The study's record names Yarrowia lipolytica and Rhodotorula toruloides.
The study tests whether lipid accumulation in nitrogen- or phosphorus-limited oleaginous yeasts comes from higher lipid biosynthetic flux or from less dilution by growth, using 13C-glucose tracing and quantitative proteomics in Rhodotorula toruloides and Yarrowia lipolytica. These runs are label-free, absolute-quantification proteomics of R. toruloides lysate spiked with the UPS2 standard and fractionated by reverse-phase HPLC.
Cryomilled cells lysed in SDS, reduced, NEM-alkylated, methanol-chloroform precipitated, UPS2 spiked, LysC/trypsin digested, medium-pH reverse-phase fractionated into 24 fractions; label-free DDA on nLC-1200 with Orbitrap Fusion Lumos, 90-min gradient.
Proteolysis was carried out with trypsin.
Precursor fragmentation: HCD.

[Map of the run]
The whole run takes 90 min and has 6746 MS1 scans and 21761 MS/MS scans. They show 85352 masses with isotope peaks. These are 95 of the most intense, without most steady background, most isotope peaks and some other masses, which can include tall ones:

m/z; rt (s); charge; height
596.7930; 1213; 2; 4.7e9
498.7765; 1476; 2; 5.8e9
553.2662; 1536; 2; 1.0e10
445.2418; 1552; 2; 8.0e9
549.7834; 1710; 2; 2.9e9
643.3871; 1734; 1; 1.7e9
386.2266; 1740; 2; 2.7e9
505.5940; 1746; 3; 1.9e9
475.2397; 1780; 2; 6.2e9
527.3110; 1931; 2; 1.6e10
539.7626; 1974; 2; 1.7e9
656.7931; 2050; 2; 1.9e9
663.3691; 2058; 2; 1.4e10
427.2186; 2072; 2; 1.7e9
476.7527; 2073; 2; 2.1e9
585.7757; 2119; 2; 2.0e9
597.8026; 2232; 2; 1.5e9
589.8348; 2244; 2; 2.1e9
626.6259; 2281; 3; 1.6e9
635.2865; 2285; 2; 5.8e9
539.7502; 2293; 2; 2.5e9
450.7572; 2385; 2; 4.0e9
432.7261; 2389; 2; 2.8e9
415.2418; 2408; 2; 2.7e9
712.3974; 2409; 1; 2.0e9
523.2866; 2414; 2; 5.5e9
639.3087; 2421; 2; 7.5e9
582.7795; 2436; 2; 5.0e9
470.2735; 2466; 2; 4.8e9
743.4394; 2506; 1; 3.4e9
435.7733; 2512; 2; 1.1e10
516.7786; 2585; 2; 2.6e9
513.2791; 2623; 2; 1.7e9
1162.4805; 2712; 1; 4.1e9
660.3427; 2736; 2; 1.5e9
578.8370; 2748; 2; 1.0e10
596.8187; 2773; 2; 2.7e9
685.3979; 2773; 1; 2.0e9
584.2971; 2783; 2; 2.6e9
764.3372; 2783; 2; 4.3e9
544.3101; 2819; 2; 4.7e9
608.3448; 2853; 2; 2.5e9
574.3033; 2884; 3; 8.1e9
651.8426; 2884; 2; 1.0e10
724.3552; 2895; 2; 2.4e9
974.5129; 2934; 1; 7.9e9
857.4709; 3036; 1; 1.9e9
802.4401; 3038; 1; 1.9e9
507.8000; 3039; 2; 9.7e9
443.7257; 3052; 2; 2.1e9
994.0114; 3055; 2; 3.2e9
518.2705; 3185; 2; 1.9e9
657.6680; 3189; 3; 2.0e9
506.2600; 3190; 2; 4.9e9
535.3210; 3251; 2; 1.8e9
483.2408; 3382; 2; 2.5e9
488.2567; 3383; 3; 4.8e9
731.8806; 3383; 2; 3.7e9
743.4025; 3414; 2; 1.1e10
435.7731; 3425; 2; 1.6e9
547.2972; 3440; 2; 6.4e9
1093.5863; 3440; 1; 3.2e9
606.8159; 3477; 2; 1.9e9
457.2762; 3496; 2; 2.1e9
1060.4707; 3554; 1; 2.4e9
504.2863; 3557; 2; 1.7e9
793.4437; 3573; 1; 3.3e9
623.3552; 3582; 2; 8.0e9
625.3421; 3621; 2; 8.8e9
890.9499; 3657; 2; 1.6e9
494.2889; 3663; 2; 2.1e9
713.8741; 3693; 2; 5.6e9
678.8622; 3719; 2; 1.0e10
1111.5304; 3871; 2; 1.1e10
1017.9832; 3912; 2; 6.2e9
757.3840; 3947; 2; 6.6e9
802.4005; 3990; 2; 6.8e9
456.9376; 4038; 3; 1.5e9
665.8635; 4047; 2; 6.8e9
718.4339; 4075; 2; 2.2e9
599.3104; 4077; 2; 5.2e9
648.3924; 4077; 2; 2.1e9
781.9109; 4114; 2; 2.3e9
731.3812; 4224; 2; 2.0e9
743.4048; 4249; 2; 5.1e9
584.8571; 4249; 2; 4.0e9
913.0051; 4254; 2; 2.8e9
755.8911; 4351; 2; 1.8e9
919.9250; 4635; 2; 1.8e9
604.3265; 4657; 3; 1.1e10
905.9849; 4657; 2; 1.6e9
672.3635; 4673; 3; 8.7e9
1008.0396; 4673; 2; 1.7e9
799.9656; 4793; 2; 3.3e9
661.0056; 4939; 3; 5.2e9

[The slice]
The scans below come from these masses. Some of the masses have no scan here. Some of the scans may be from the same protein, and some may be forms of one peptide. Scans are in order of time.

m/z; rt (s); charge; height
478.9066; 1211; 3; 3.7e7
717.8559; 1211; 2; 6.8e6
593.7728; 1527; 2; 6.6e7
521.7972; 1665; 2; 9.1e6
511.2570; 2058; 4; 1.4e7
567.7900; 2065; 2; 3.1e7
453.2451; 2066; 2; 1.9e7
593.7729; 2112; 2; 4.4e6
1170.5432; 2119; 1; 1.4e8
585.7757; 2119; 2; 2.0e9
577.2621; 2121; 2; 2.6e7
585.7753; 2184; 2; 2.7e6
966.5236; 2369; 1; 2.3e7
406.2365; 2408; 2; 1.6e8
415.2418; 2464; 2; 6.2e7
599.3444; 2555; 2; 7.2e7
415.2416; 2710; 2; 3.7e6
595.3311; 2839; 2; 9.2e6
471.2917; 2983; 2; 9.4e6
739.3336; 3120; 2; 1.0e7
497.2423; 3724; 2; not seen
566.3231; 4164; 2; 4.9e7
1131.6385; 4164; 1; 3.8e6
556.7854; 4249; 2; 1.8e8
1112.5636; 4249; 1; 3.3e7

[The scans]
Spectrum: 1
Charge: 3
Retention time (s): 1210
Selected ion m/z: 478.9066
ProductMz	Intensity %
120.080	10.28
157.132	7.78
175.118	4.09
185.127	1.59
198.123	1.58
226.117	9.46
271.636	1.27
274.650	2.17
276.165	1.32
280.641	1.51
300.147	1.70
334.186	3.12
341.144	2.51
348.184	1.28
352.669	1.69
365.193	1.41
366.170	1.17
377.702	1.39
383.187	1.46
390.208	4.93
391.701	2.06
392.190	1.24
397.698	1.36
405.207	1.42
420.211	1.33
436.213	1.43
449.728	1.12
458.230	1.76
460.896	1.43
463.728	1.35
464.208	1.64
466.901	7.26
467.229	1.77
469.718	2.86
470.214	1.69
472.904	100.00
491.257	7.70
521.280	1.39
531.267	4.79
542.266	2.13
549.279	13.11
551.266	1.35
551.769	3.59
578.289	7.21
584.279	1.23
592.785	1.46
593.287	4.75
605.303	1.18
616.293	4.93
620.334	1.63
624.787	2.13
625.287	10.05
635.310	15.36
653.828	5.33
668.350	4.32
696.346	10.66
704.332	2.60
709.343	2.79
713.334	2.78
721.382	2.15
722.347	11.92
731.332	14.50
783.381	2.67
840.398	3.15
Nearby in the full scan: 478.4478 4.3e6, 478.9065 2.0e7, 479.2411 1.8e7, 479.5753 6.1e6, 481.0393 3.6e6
Putative peptide: QPRPSFSGSTNTR
ID confidence: 0.99
Ions assigned:
175.118 → y1
276.165 → y2
390.208 → y3
491.257 → y4
578.289 → y5
635.310 → y6
722.347 → y7
605.303 → y11^2
653.828 → y12^2
226.117 → b2
280.641 → y5-18^2
704.332 → y7-18
352.669 → y7-18^2
469.718 → y9-18^2
470.214 → y9-17^2
365.193 → b3-17
549.279 → b5-17
274.650 → b5-18^2
696.346 → b6-17
348.184 → b6-18^2
783.381 → b7-17
391.701 → b7-18^2
392.190 → b7-17^2
840.398 → b8-17
420.211 → b8-18^2
463.728 → b9-18^2
198.123 → a2
472.904 → precursor-18^3
120.080 → immonium F

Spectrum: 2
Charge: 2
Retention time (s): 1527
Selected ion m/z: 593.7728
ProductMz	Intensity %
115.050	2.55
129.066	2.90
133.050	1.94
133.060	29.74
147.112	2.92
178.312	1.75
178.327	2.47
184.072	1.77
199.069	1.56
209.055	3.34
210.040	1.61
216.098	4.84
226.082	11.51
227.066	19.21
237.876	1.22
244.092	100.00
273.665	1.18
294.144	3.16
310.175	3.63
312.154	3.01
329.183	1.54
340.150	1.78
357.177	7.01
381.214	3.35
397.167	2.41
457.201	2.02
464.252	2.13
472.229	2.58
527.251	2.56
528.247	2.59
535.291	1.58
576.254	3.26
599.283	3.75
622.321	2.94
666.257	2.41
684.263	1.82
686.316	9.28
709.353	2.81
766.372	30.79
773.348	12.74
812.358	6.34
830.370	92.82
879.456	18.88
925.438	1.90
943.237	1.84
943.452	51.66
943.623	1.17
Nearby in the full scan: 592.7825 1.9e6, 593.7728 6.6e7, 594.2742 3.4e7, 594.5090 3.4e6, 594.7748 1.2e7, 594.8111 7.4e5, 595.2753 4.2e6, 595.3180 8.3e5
Putative peptide: DQIGSSAM(ox)AYK
ID confidence: 0.99
Ions assigned:
147.112 → y1
310.175 → y2
381.214 → y3
528.247 → y4
599.283 → y5
686.316 → y6
773.348 → y7
830.370 → y8
943.452 → y9
472.229 → y9^2
244.092 → b2
357.177 → b3
464.252 → y4-64
622.321 → y6-64
709.353 → y7-64
766.372 → y8-64
812.358 → y8-18
879.456 → y9-64
925.438 → y9-18
527.251 → y10-18^2
226.082 → b2-18
227.066 → b2-17
340.150 → b3-17
397.167 → b4-17
216.098 → a2
329.183 → a3

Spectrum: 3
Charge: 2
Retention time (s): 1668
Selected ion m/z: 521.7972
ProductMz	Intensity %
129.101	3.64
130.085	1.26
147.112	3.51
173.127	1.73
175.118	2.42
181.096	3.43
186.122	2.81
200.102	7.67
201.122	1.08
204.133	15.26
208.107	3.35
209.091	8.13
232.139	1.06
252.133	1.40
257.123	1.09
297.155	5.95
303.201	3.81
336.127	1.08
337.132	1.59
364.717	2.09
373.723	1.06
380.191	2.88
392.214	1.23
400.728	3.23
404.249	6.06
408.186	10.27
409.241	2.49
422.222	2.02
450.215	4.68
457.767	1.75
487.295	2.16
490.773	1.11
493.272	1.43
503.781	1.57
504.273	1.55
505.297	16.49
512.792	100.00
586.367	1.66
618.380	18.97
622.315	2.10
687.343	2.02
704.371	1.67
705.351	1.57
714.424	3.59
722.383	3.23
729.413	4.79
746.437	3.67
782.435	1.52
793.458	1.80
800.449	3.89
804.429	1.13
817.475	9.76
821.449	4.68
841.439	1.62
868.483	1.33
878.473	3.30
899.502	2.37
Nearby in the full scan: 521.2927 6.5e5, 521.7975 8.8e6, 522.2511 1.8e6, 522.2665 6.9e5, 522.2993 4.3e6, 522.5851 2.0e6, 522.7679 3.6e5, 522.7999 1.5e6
Putative peptide: QPAQLTTVGK
ID confidence: 0.99
Ions assigned:
147.112 → y1
204.133 → y2
303.201 → y3
404.249 → y4
505.297 → y5
618.380 → y6
746.437 → y7
373.723 → y7^2
817.475 → y8
409.241 → y8^2
457.767 → y9^2
297.155 → b3
129.101 → y1-18
130.085 → y1-17
186.122 → y2-18
729.413 → y7-17
364.717 → y7-18^2
800.449 → y8-17
400.728 → y8-17^2
208.107 → b2-18
209.091 → b2-17
408.186 → b4-17
622.315 → b6-17
722.383 → b7-18
821.449 → b8-18
878.473 → b9-18
512.792 → precursor-18^2
173.127 → int. TV-28
200.102 → int. AQ
201.122 → int. TV

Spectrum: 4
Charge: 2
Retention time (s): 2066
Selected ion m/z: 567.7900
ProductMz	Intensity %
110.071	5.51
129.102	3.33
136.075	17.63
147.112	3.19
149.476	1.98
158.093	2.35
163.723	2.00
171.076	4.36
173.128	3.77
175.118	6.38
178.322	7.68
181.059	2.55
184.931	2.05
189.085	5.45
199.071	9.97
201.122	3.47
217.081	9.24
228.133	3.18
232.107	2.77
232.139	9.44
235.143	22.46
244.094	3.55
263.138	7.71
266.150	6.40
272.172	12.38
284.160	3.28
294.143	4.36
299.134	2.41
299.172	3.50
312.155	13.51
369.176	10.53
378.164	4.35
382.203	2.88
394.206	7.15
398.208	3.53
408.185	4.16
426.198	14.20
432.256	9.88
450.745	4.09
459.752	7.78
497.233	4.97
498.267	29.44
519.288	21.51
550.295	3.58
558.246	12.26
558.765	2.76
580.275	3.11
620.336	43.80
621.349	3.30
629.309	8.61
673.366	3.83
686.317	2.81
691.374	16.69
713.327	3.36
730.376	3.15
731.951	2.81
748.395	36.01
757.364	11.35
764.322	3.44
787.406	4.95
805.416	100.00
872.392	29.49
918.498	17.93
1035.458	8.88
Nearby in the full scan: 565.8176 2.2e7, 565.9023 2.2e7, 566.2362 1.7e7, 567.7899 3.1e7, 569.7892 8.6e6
Putative peptide: ESLGGATSSLGR
ID confidence: 0.99
Ions assigned:
175.118 → y1
232.139 → y2
432.256 → y4
519.288 → y5
620.336 → y6
691.374 → y7
748.395 → y8
805.416 → y9
918.498 → y10
459.752 → y10^2
217.081 → b2
158.093 → y1-17
673.366 → y7-18
730.376 → y8-18
787.406 → y9-18
394.206 → y9-18^2
450.745 → y10-18^2
199.071 → b2-18
312.155 → b3-18
369.176 → b4-18
426.198 → b5-18
497.233 → b6-18
189.085 → a2
173.128 → int. SL-28
201.122 → int. SL
228.133 → int. LGG
299.172 → int. LGGA

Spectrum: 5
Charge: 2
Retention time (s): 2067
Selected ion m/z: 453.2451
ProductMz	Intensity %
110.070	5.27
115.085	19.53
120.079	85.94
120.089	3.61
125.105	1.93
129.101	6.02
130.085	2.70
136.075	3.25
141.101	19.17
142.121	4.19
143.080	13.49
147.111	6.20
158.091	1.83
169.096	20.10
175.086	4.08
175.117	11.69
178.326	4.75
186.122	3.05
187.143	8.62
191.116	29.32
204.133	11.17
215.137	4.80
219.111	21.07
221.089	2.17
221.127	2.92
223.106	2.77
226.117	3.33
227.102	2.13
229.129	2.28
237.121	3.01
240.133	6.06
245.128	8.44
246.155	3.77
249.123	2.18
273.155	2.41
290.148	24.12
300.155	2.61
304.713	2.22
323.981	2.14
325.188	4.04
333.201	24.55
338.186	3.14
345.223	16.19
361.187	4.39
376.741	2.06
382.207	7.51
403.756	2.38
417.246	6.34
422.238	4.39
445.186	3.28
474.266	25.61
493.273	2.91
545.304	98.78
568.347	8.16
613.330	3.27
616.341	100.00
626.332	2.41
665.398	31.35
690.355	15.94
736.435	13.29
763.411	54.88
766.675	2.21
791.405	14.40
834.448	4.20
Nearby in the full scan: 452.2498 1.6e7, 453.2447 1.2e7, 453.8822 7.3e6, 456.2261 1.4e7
Putative peptide: AAFAAEVAR
ID confidence: 0.99
Ions assigned:
175.117 → y1
246.155 → y2
345.223 → y3
474.266 → y4
545.304 → y5
273.155 → y5^2
616.341 → y6
763.411 → y7
382.207 → y7^2
834.448 → y8
143.080 → b2
290.148 → b3
361.187 → b4
158.091 → y1-17
229.129 → y2-17
115.085 → a2
191.116 → int. AF-28
219.111 → int. AF
300.155 → int. AEV
120.079 → immonium F

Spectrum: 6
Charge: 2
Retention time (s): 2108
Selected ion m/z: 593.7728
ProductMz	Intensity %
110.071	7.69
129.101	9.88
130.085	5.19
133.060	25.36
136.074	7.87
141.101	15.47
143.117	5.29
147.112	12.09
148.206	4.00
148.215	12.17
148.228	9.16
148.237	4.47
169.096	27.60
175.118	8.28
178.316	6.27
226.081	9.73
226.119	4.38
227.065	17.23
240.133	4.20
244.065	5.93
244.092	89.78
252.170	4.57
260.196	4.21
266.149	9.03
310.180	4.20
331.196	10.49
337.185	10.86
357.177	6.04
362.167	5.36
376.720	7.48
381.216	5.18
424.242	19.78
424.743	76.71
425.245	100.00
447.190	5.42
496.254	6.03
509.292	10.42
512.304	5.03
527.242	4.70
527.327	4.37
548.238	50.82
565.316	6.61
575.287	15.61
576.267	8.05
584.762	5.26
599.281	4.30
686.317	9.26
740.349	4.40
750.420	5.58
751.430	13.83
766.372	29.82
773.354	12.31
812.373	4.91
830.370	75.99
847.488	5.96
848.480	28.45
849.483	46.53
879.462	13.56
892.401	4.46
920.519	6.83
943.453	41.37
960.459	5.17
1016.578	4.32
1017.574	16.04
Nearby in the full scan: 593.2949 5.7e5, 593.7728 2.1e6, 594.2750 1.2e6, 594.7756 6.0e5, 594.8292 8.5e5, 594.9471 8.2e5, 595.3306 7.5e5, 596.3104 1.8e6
Same precursor as scan 2, but 10 min later. Shared peaks include that scan's y1, y2, y3, y5, y6, y7, y8 and y9.
Putative peptide: DQIGSSAM(ox)AYK
ID confidence: 0.99
Ions assigned:
147.112 → y1
310.180 → y2
381.216 → y3
599.281 → y5
686.317 → y6
773.354 → y7
830.370 → y8
943.453 → y9
244.092 → b2
357.177 → b3
129.101 → y1-18
130.085 → y1-17
766.372 → y8-64
812.373 → y8-18
879.462 → y9-64
226.081 → b2-18
227.065 → b2-17
584.762 → precursor-18^2
136.074 → immonium Y

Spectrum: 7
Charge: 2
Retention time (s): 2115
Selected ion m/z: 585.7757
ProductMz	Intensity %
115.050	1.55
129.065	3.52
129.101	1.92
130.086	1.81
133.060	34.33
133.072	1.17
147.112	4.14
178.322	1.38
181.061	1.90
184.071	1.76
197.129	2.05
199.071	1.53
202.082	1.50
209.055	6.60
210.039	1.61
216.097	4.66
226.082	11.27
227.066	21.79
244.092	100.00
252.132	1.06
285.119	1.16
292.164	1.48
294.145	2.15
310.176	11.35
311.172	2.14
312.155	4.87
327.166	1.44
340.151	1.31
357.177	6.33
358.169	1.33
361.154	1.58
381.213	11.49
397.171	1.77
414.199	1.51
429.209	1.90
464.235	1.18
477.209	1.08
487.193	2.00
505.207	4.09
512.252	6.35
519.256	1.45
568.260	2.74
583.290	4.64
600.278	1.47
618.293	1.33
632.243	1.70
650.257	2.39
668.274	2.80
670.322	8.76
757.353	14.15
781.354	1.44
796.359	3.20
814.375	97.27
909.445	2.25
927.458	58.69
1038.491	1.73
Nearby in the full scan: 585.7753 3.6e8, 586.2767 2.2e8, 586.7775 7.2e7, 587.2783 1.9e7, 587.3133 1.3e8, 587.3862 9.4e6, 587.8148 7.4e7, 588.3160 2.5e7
Compared with scan 2, this peptide measures about 15.99 Da lighter. The peaks in common include that scan's b2, b3, y1, y2 and y3. Shifted by that mass: scan 2's y4 to 512.252, y5 to 583.290, y6 to 670.322, y7 to 757.353, y8 to 814.375.
Putative peptide: DQIGSSAMAYK
ID confidence: 0.99
Ions assigned:
147.112 → y1
310.176 → y2
381.213 → y3
512.252 → y4
583.290 → y5
670.322 → y6
757.353 → y7
814.375 → y8
927.458 → y9
464.235 → y9^2
244.092 → b2
357.177 → b3
414.199 → b4
129.101 → y1-18
130.086 → y1-17
292.164 → y2-18
796.359 → y8-18
909.445 → y9-18
1038.491 → y10-17
519.256 → y10-18^2
226.082 → b2-18
227.066 → b2-17
340.151 → b3-17
397.171 → b4-17
216.097 → a2
361.154 → int. SAMA

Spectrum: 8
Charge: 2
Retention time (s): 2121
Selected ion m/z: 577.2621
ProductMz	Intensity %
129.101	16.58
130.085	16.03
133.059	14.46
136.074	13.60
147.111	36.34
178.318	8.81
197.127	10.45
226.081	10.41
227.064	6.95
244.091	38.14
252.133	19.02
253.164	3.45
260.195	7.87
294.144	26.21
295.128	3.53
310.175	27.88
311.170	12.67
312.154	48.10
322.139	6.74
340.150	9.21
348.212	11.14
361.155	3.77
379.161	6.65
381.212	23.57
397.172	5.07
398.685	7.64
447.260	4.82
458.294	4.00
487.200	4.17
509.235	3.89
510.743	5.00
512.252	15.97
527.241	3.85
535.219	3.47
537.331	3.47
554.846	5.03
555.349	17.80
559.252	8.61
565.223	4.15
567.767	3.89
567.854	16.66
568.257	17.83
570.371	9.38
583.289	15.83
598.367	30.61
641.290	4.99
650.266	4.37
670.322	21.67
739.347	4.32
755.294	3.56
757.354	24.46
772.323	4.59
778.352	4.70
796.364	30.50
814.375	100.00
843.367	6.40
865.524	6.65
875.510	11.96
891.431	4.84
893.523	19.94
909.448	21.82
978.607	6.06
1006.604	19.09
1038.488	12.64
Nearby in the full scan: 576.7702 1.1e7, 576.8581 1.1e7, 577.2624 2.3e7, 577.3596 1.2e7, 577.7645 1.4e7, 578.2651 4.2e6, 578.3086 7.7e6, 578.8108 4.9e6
Putative peptide: no peptide assigned

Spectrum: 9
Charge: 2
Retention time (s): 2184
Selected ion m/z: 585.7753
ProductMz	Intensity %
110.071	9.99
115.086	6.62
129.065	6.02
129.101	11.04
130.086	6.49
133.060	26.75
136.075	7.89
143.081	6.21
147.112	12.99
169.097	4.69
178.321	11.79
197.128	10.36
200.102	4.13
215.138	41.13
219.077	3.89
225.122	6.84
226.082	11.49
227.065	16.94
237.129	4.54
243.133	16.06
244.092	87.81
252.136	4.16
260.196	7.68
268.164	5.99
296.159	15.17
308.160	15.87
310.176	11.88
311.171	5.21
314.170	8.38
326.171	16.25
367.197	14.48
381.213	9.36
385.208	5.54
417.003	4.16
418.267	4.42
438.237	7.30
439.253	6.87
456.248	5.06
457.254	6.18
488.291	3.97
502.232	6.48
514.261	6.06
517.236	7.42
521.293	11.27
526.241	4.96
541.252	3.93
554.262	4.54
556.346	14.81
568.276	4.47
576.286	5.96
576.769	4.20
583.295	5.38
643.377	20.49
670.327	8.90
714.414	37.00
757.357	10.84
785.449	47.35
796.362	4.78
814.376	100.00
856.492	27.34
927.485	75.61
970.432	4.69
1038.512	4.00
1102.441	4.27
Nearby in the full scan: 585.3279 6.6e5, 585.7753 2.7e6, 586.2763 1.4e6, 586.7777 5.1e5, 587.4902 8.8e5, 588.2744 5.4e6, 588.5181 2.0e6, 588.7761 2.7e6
Same precursor as scan 7. Recurring here: scan 7's b2, y1, y2, y3, y5, y6, y7 and y8.
Putative peptide: DQIGSSAMAYK
ID confidence: 0.99
Ions assigned:
147.112 → y1
310.176 → y2
381.213 → y3
583.295 → y5
670.327 → y6
757.357 → y7
814.376 → y8
244.092 → b2
129.101 → y1-18
130.086 → y1-17
796.362 → y8-18
1038.512 → y10-17
226.082 → b2-18
227.065 → b2-17
576.769 → precursor-18^2
136.075 → immonium Y

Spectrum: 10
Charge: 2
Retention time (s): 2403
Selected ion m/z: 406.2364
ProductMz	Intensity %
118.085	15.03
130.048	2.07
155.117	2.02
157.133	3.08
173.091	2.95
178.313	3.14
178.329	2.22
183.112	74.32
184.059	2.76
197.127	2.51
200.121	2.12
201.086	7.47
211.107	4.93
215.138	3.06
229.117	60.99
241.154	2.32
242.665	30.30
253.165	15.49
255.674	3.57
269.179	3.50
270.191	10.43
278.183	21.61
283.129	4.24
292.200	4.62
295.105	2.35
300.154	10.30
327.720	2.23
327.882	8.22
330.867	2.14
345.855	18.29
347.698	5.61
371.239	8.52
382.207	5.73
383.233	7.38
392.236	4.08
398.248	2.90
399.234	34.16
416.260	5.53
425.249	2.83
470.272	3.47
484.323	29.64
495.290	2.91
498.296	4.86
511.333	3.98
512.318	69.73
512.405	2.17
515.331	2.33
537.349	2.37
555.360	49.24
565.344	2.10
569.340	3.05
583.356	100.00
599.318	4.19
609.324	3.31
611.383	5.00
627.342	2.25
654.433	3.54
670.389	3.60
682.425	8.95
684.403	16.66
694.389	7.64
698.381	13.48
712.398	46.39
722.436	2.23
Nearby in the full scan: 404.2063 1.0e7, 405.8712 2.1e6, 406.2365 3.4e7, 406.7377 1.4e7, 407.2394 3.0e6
Putative peptide: LRELAE(-h2o)V
ID confidence: 0.65
Not ruled out: IREIAE(-h2o)V 0.20
I/L variants: identical fragment masses.
Ions assigned (best match):
118.085 → y1
229.117 → y2
300.154 → y3
698.381 → y6
270.191 → b2
399.234 → b3
512.318 → b4
583.356 → b5
694.389 → b6
347.698 → b6^2
211.107 → y2-18
253.165 → b2-17
382.207 → b3-17
495.290 → b4-17
565.344 → b5-18
371.239 → a3
484.323 → a4
555.360 → a5
470.272 → int. RELA

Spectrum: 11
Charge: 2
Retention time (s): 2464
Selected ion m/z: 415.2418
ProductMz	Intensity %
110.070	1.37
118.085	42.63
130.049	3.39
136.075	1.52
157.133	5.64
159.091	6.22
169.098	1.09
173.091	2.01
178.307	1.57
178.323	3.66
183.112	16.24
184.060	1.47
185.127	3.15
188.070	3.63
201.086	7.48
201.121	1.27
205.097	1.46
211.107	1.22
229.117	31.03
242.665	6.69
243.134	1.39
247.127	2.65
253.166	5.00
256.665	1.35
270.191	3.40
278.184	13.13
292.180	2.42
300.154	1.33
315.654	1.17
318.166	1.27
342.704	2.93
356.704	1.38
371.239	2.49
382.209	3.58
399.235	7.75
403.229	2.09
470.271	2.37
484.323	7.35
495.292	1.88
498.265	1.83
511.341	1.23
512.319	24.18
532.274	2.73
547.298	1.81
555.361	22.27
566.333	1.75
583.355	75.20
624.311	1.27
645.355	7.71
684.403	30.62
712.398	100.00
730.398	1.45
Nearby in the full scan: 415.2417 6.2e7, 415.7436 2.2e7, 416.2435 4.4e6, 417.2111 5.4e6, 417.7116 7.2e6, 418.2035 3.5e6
Putative peptide: IREIAEV
ID confidence: 0.70
Not ruled out: LRELAEV 0.25
I/L variants: identical fragment masses.
Ions assigned (best match):
118.085 → y1
247.127 → y2
318.166 → y3
270.191 → b2
399.235 → b3
512.319 → b4
256.665 → b4^2
583.355 → b5
292.180 → b5^2
712.398 → b6
356.704 → b6^2
229.117 → y2-18
300.154 → y3-18
253.166 → b2-17
382.209 → b3-17
495.292 → b4-17
566.333 → b5-17
371.239 → a3
484.323 → a4
555.361 → a5
684.403 → a6
157.133 → int. IA-28
173.091 → int. AE-28
185.127 → int. IA
201.086 → int. AE
243.134 → int. EI
470.271 → int. REIA

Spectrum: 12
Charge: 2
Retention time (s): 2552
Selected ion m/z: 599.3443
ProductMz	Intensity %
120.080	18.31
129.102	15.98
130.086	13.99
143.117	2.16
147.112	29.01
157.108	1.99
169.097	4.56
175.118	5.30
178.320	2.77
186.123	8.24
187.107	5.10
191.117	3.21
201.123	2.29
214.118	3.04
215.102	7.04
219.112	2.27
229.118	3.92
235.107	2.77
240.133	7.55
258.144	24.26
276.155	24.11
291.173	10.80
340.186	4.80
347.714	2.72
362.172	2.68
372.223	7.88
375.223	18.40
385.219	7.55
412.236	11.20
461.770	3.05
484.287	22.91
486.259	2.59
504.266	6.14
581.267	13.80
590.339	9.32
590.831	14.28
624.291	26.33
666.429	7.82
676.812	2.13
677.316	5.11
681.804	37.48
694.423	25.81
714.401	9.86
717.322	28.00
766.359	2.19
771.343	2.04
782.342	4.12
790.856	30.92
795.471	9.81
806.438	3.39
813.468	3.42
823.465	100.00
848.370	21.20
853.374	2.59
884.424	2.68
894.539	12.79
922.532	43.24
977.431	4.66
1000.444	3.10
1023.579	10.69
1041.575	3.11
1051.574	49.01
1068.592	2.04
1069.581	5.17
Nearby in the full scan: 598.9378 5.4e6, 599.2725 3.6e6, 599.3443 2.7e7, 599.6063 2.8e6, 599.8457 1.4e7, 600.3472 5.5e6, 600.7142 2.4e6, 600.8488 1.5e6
Putative peptide: RVEVPIEVEK
ID confidence: 0.99
Ions assigned:
147.112 → y1
276.155 → y2
375.223 → y3
504.266 → y4
714.401 → y6
813.468 → y7
1041.575 → y9
385.219 → b3
484.287 → b4
291.173 → b5^2
694.423 → b6
347.714 → b6^2
823.465 → b7
412.236 → b7^2
922.532 → b8
461.770 → b8^2
1051.574 → b9
129.102 → y1-18
130.086 → y1-17
258.144 → y2-18
486.259 → y4-18
1023.579 → y9-18
806.438 → b7-17
666.429 → a6
795.471 → a7
894.539 → a8
590.339 → precursor-18^2
590.831 → precursor-17^2
201.123 → int. VE-28
229.118 → int. VE
340.186 → int. PIE

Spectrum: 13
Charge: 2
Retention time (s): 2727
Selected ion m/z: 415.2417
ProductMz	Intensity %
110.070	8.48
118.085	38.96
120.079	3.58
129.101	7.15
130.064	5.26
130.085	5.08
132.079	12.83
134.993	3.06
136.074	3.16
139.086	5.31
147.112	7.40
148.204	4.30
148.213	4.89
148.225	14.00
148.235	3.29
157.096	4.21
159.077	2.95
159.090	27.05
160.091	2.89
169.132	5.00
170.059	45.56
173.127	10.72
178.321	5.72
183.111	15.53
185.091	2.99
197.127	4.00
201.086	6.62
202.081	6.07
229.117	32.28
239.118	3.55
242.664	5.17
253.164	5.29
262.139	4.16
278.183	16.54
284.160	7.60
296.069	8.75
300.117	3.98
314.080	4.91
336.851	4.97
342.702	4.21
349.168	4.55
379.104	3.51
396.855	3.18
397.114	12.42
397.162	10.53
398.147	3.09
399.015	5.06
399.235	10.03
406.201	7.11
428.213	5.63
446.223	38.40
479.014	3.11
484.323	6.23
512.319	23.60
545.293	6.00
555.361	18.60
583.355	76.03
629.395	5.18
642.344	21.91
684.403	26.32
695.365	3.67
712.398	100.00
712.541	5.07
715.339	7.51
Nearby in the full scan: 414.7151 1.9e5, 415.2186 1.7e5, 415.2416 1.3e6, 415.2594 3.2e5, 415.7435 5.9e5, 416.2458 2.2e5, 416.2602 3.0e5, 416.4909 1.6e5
Putative peptide: IREIAEV
ID confidence: 0.50
Not ruled out: LRELAEV 0.20; other 0.30
I/L variants: identical fragment masses.
Ions assigned (best match):
118.085 → y1
399.235 → b3
512.319 → b4
583.355 → b5
712.398 → b6
229.117 → y2-18
253.164 → b2-17
695.365 → b6-17
484.323 → a4
555.361 → a5
684.403 → a6

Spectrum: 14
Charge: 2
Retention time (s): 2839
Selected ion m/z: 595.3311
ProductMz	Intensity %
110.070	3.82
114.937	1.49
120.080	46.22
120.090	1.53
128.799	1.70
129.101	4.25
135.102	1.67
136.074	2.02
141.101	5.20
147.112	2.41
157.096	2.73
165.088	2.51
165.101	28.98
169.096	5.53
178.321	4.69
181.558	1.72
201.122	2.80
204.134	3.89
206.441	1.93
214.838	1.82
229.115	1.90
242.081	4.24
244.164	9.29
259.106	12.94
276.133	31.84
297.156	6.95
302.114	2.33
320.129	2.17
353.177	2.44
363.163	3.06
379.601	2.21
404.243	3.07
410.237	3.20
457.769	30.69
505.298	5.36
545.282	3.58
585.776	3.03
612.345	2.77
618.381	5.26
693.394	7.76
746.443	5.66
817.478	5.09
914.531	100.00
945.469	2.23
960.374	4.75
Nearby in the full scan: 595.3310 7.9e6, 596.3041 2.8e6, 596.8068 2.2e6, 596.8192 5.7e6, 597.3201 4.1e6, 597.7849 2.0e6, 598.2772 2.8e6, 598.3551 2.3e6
Relative to scan 3, the neutral mass is about 147.07 Da heavier. The peaks in common include scan 3's y1, y2, y5, y6, y7, y8 and y9^2.
Putative peptide: FQPAQLTTVGK
ID confidence: 0.99
Ions assigned:
147.112 → y1
204.134 → y2
505.298 → y5
618.381 → y6
746.443 → y7
817.478 → y8
914.531 → y9
457.769 → y9^2
276.133 → b2
129.101 → y1-18
259.106 → b2-17
141.101 → int. PA-28
157.096 → int. VG
169.096 → int. PA
201.122 → int. TV
297.156 → int. QPA
410.237 → int. PAQL
120.080 → immonium F

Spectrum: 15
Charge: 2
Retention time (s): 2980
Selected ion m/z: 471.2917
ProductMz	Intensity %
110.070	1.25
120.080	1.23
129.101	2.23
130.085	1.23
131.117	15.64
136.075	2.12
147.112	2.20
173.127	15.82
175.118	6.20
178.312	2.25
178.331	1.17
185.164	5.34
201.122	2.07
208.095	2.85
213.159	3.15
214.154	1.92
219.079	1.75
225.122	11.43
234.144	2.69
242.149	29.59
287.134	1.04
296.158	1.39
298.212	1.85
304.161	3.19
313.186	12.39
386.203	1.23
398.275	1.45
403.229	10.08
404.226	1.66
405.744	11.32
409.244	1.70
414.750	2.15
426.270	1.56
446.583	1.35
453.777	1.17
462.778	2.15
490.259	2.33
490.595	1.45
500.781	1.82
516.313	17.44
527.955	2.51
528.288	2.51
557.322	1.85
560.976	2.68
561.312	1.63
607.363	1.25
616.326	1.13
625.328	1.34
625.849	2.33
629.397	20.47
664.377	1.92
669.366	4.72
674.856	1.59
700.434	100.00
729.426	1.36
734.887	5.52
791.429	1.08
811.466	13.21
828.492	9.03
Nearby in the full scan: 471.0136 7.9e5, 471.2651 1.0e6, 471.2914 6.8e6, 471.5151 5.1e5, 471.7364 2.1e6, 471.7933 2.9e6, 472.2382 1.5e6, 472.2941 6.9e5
Putative peptide: LQALLVER
ID confidence: 0.99
Ions assigned:
175.118 → y1
304.161 → y2
403.229 → y3
516.313 → y4
629.397 → y5
700.434 → y6
828.492 → y7
414.750 → y7^2
242.149 → b2
313.186 → b3
426.270 → b4
287.134 → y2-17
386.203 → y3-17
811.466 → y7-17
405.744 → y7-18^2
225.122 → b2-17
296.158 → b3-17
409.244 → b4-17
214.154 → a2
398.275 → a4
462.778 → precursor-17^2
185.164 → int. LV-28
213.159 → int. LV
298.212 → int. ALL

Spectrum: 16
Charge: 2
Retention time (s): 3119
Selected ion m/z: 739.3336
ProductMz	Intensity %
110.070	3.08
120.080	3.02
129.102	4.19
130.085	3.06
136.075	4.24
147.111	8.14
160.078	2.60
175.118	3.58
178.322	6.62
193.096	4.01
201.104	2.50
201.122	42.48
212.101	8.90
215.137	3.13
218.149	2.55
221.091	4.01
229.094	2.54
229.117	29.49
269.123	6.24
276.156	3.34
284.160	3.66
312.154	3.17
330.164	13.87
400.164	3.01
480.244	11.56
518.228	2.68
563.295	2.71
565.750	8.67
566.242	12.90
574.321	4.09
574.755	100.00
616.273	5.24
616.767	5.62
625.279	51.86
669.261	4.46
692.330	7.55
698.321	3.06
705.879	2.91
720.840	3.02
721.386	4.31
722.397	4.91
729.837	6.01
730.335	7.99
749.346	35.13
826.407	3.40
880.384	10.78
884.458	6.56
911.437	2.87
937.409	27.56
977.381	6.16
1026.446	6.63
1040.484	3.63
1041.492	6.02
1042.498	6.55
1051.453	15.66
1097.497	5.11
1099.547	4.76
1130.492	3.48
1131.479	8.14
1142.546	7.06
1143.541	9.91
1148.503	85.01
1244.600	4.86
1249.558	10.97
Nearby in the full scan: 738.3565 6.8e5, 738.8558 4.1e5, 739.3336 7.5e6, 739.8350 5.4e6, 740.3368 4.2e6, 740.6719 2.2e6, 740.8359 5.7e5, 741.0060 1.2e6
Putative peptide: DITPNGMGPDGFEK
ID confidence: 0.99
Ions assigned:
147.111 → y1
276.156 → y2
480.244 → y4
692.330 → y6
749.346 → y7
880.384 → y8
937.409 → y9
1051.453 → y10
1148.503 → y11
574.755 → y11^2
1249.558 → y12
625.279 → y12^2
229.117 → b2
330.164 → b3
129.102 → y1-18
130.085 → y1-17
1130.492 → y11-18
1131.479 → y11-17
565.750 → y11-18^2
566.242 → y11-17^2
616.273 → y12-18^2
616.767 → y12-17^2
312.154 → b3-18
201.122 → a2
730.335 → precursor-18^2
212.101 → int. PN
215.137 → int. IT
269.123 → int. PNG
400.164 → int. PNGM
120.080 → immonium F

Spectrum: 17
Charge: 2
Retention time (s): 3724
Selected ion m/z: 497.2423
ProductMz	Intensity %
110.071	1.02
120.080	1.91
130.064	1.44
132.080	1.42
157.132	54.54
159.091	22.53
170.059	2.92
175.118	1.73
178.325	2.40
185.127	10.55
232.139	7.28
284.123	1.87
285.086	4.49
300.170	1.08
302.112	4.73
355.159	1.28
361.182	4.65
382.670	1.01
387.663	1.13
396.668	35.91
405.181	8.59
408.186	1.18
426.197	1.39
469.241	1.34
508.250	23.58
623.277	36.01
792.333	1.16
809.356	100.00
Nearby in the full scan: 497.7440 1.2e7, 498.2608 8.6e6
Putative peptide: AIWDFEGR
ID confidence: 0.99
Ions assigned:
175.118 → y1
232.139 → y2
361.182 → y3
508.250 → y4
623.277 → y5
809.356 → y6
405.181 → y6^2
185.127 → b2
792.333 → y6-17
396.668 → y6-17^2
157.132 → a2
300.170 → int. IW
302.112 → int. WD
120.080 → immonium F
159.091 → immonium W

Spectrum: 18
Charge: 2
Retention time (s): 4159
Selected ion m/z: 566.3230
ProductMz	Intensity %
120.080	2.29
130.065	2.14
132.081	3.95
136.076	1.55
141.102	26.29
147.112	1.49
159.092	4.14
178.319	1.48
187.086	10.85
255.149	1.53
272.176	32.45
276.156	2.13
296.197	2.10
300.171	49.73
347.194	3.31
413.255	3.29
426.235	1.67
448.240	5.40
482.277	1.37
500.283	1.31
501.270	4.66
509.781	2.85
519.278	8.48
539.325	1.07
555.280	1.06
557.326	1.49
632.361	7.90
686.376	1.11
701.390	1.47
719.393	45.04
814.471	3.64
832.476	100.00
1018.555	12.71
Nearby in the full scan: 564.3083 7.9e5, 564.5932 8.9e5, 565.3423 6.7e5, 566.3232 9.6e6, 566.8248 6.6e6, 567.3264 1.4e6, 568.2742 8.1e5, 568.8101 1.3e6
Putative peptide: LWLSLATAEK
ID confidence: 0.99
Ions assigned:
147.112 → y1
276.156 → y2
347.194 → y3
448.240 → y4
519.278 → y5
632.361 → y6
719.393 → y7
832.476 → y8
1018.555 → y9
509.781 → y9^2
300.171 → b2
413.255 → b3
500.283 → b4
501.270 → y5-18
814.471 → y8-18
482.277 → b4-18
272.176 → a2
159.092 → immonium W

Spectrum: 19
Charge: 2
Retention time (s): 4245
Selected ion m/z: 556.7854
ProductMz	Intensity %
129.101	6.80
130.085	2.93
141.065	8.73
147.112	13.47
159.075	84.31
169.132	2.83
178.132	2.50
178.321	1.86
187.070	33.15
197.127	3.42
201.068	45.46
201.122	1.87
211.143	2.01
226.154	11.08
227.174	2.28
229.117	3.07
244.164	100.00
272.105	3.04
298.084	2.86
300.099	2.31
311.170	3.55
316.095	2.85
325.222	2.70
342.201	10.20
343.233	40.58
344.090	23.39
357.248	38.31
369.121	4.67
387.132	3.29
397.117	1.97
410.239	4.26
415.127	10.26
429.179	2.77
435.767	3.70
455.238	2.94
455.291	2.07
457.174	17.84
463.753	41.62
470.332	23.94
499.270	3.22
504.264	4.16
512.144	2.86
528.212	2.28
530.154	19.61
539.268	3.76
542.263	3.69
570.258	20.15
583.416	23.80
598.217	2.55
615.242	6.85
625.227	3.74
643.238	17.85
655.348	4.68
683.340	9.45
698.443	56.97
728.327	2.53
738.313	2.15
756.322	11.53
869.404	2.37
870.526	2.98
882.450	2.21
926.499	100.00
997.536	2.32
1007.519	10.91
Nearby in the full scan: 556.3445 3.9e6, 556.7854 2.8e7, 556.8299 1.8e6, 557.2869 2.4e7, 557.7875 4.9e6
Putative peptide: DAC(nem)DIILPK
ID confidence: 0.99
Ions assigned:
147.112 → y1
244.164 → y2
357.248 → y3
470.332 → y4
583.416 → y5
698.443 → y6
926.499 → y7
463.753 → y7^2
997.536 → y8
499.270 → y8^2
187.070 → b2
415.127 → b3
530.154 → b4
643.238 → b5
756.322 → b6
869.404 → b7
129.101 → y1-18
130.085 → y1-17
226.154 → y2-18
455.238 → y7-17^2
397.117 → b3-18
512.144 → b4-18
625.227 → b5-18
738.313 → b6-18
159.075 → a2
387.132 → a3
615.242 → a5
728.327 → a6
201.122 → int. DI-28
211.143 → int. LP
227.174 → int. II
229.117 → int. DI
272.105 → int. AC(nem)-28
300.099 → int. AC(nem)
316.095 → int. C(nem)D-28
342.201 → int. DII
344.090 → int. C(nem)D
457.174 → int. C(nem)DI
528.212 → int. AC(nem)DI
570.258 → int. C(nem)DII

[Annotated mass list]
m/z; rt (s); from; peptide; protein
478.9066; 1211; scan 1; QPRPSFSGSTNTR; BY PROTMAP: gi|342320351|gb|EGU12292.1| putative Tubulin binding protein [Rhodotorula glutinis ATCC 204091] (A0A0K3CRB4)
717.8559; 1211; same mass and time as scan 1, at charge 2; QPRPSFSGSTNTR; BY PROTMAP: gi|342320351|gb|EGU12292.1| putative Tubulin binding protein [Rhodotorula glutinis ATCC 204091] (A0A0K3CRB4)
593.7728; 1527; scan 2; DQIGSSAM(ox)AYK; Adenylosuccinate lyase (A0A511K8K4)
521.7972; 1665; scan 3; QPAQLTTVGK; Adenylosuccinate lyase (A0A511K8K4)
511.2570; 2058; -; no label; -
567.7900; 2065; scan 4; ESLGGATSSLGR; BY PROTMAP: gi|342320351|gb|EGU12292.1| putative Tubulin binding protein [Rhodotorula glutinis ATCC 204091] (A0A0K3CRB4)
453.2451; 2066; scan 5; AAFAAEVAR; BY PROTMAP: gi|342320351|gb|EGU12292.1| putative Tubulin binding protein [Rhodotorula glutinis ATCC 204091] (A0A0K3CRB4)
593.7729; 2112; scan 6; DQIGSSAM(ox)AYK; Adenylosuccinate lyase (A0A511K8K4)
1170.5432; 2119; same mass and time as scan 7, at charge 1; DQIGSSAMAYK; Adenylosuccinate lyase (A0A511K8K4)
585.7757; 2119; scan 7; DQIGSSAMAYK; Adenylosuccinate lyase (A0A511K8K4)
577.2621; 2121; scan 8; no label; -
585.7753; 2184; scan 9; DQIGSSAMAYK; Adenylosuccinate lyase (A0A511K8K4)
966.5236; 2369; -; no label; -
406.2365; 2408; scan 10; LRELAE(-h2o)V (I or L uncertain); BY PROTMAP: gi|342320351|gb|EGU12292.1| putative Tubulin binding protein [Rhodotorula glutinis ATCC 204091] (A0A0K3CRB4)
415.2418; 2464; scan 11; IREIAEV (I or L uncertain); BY PROTMAP: gi|342320351|gb|EGU12292.1| putative Tubulin binding protein [Rhodotorula glutinis ATCC 204091] (A0A0K3CRB4)
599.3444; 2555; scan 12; RVEVPIEVEK; BY PROTMAP: gi|342320351|gb|EGU12292.1| putative Tubulin binding protein [Rhodotorula glutinis ATCC 204091] (A0A0K3CRB4)
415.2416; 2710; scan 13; IREIAEV (uncertain); BY PROTMAP: gi|342320351|gb|EGU12292.1| putative Tubulin binding protein [Rhodotorula glutinis ATCC 204091] (A0A0K3CRB4), if the peptide is right
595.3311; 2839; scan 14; FQPAQLTTVGK; Adenylosuccinate lyase (A0A511K8K4)
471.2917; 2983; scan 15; LQALLVER; BY PROTMAP: gi|342320351|gb|EGU12292.1| putative Tubulin binding protein [Rhodotorula glutinis ATCC 204091] (A0A0K3CRB4)
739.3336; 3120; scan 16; DITPNGMGPDGFEK; a variant or close relative of Adenylosuccinate lyase (A0A511K8K4)
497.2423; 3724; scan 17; AIWDFEGR; Adenylosuccinate lyase (A0A511K8K4)
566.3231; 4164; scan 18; LWLSLATAEK; Adenylosuccinate lyase (A0A511K8K4)
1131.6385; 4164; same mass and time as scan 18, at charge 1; LWLSLATAEK; Adenylosuccinate lyase (A0A511K8K4)
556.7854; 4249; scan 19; DAC(nem)DIILPK; Adenylosuccinate lyase (A0A511K8K4)
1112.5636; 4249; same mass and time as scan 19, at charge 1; DAC(nem)DIILPK; Adenylosuccinate lyase (A0A511K8K4)

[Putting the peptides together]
- Scans 1, 4, 5, 10, 11, 12 and 15: 7 peptides of BY PROTMAP: gi|342320351|gb|EGU12292.1| putative Tubulin binding protein [Rhodotorula glutinis ATCC 204091] (FGENESH: predicted gene_18.55, A0A0K3CRB4). These scans cover residues 219-225, 365-372, 1145-1154, 1362-1373, 1379-1391 and 2304-2312 of its 2701 residues. Scan 13 may belong here too.
- Scans 2, 3, 6, 7, 9, 14, 16, 17, 18 and 19: 7 peptides of Adenylosuccinate lyase (Rt10032_c02g0705, A0A511K8K4) or of its close relatives.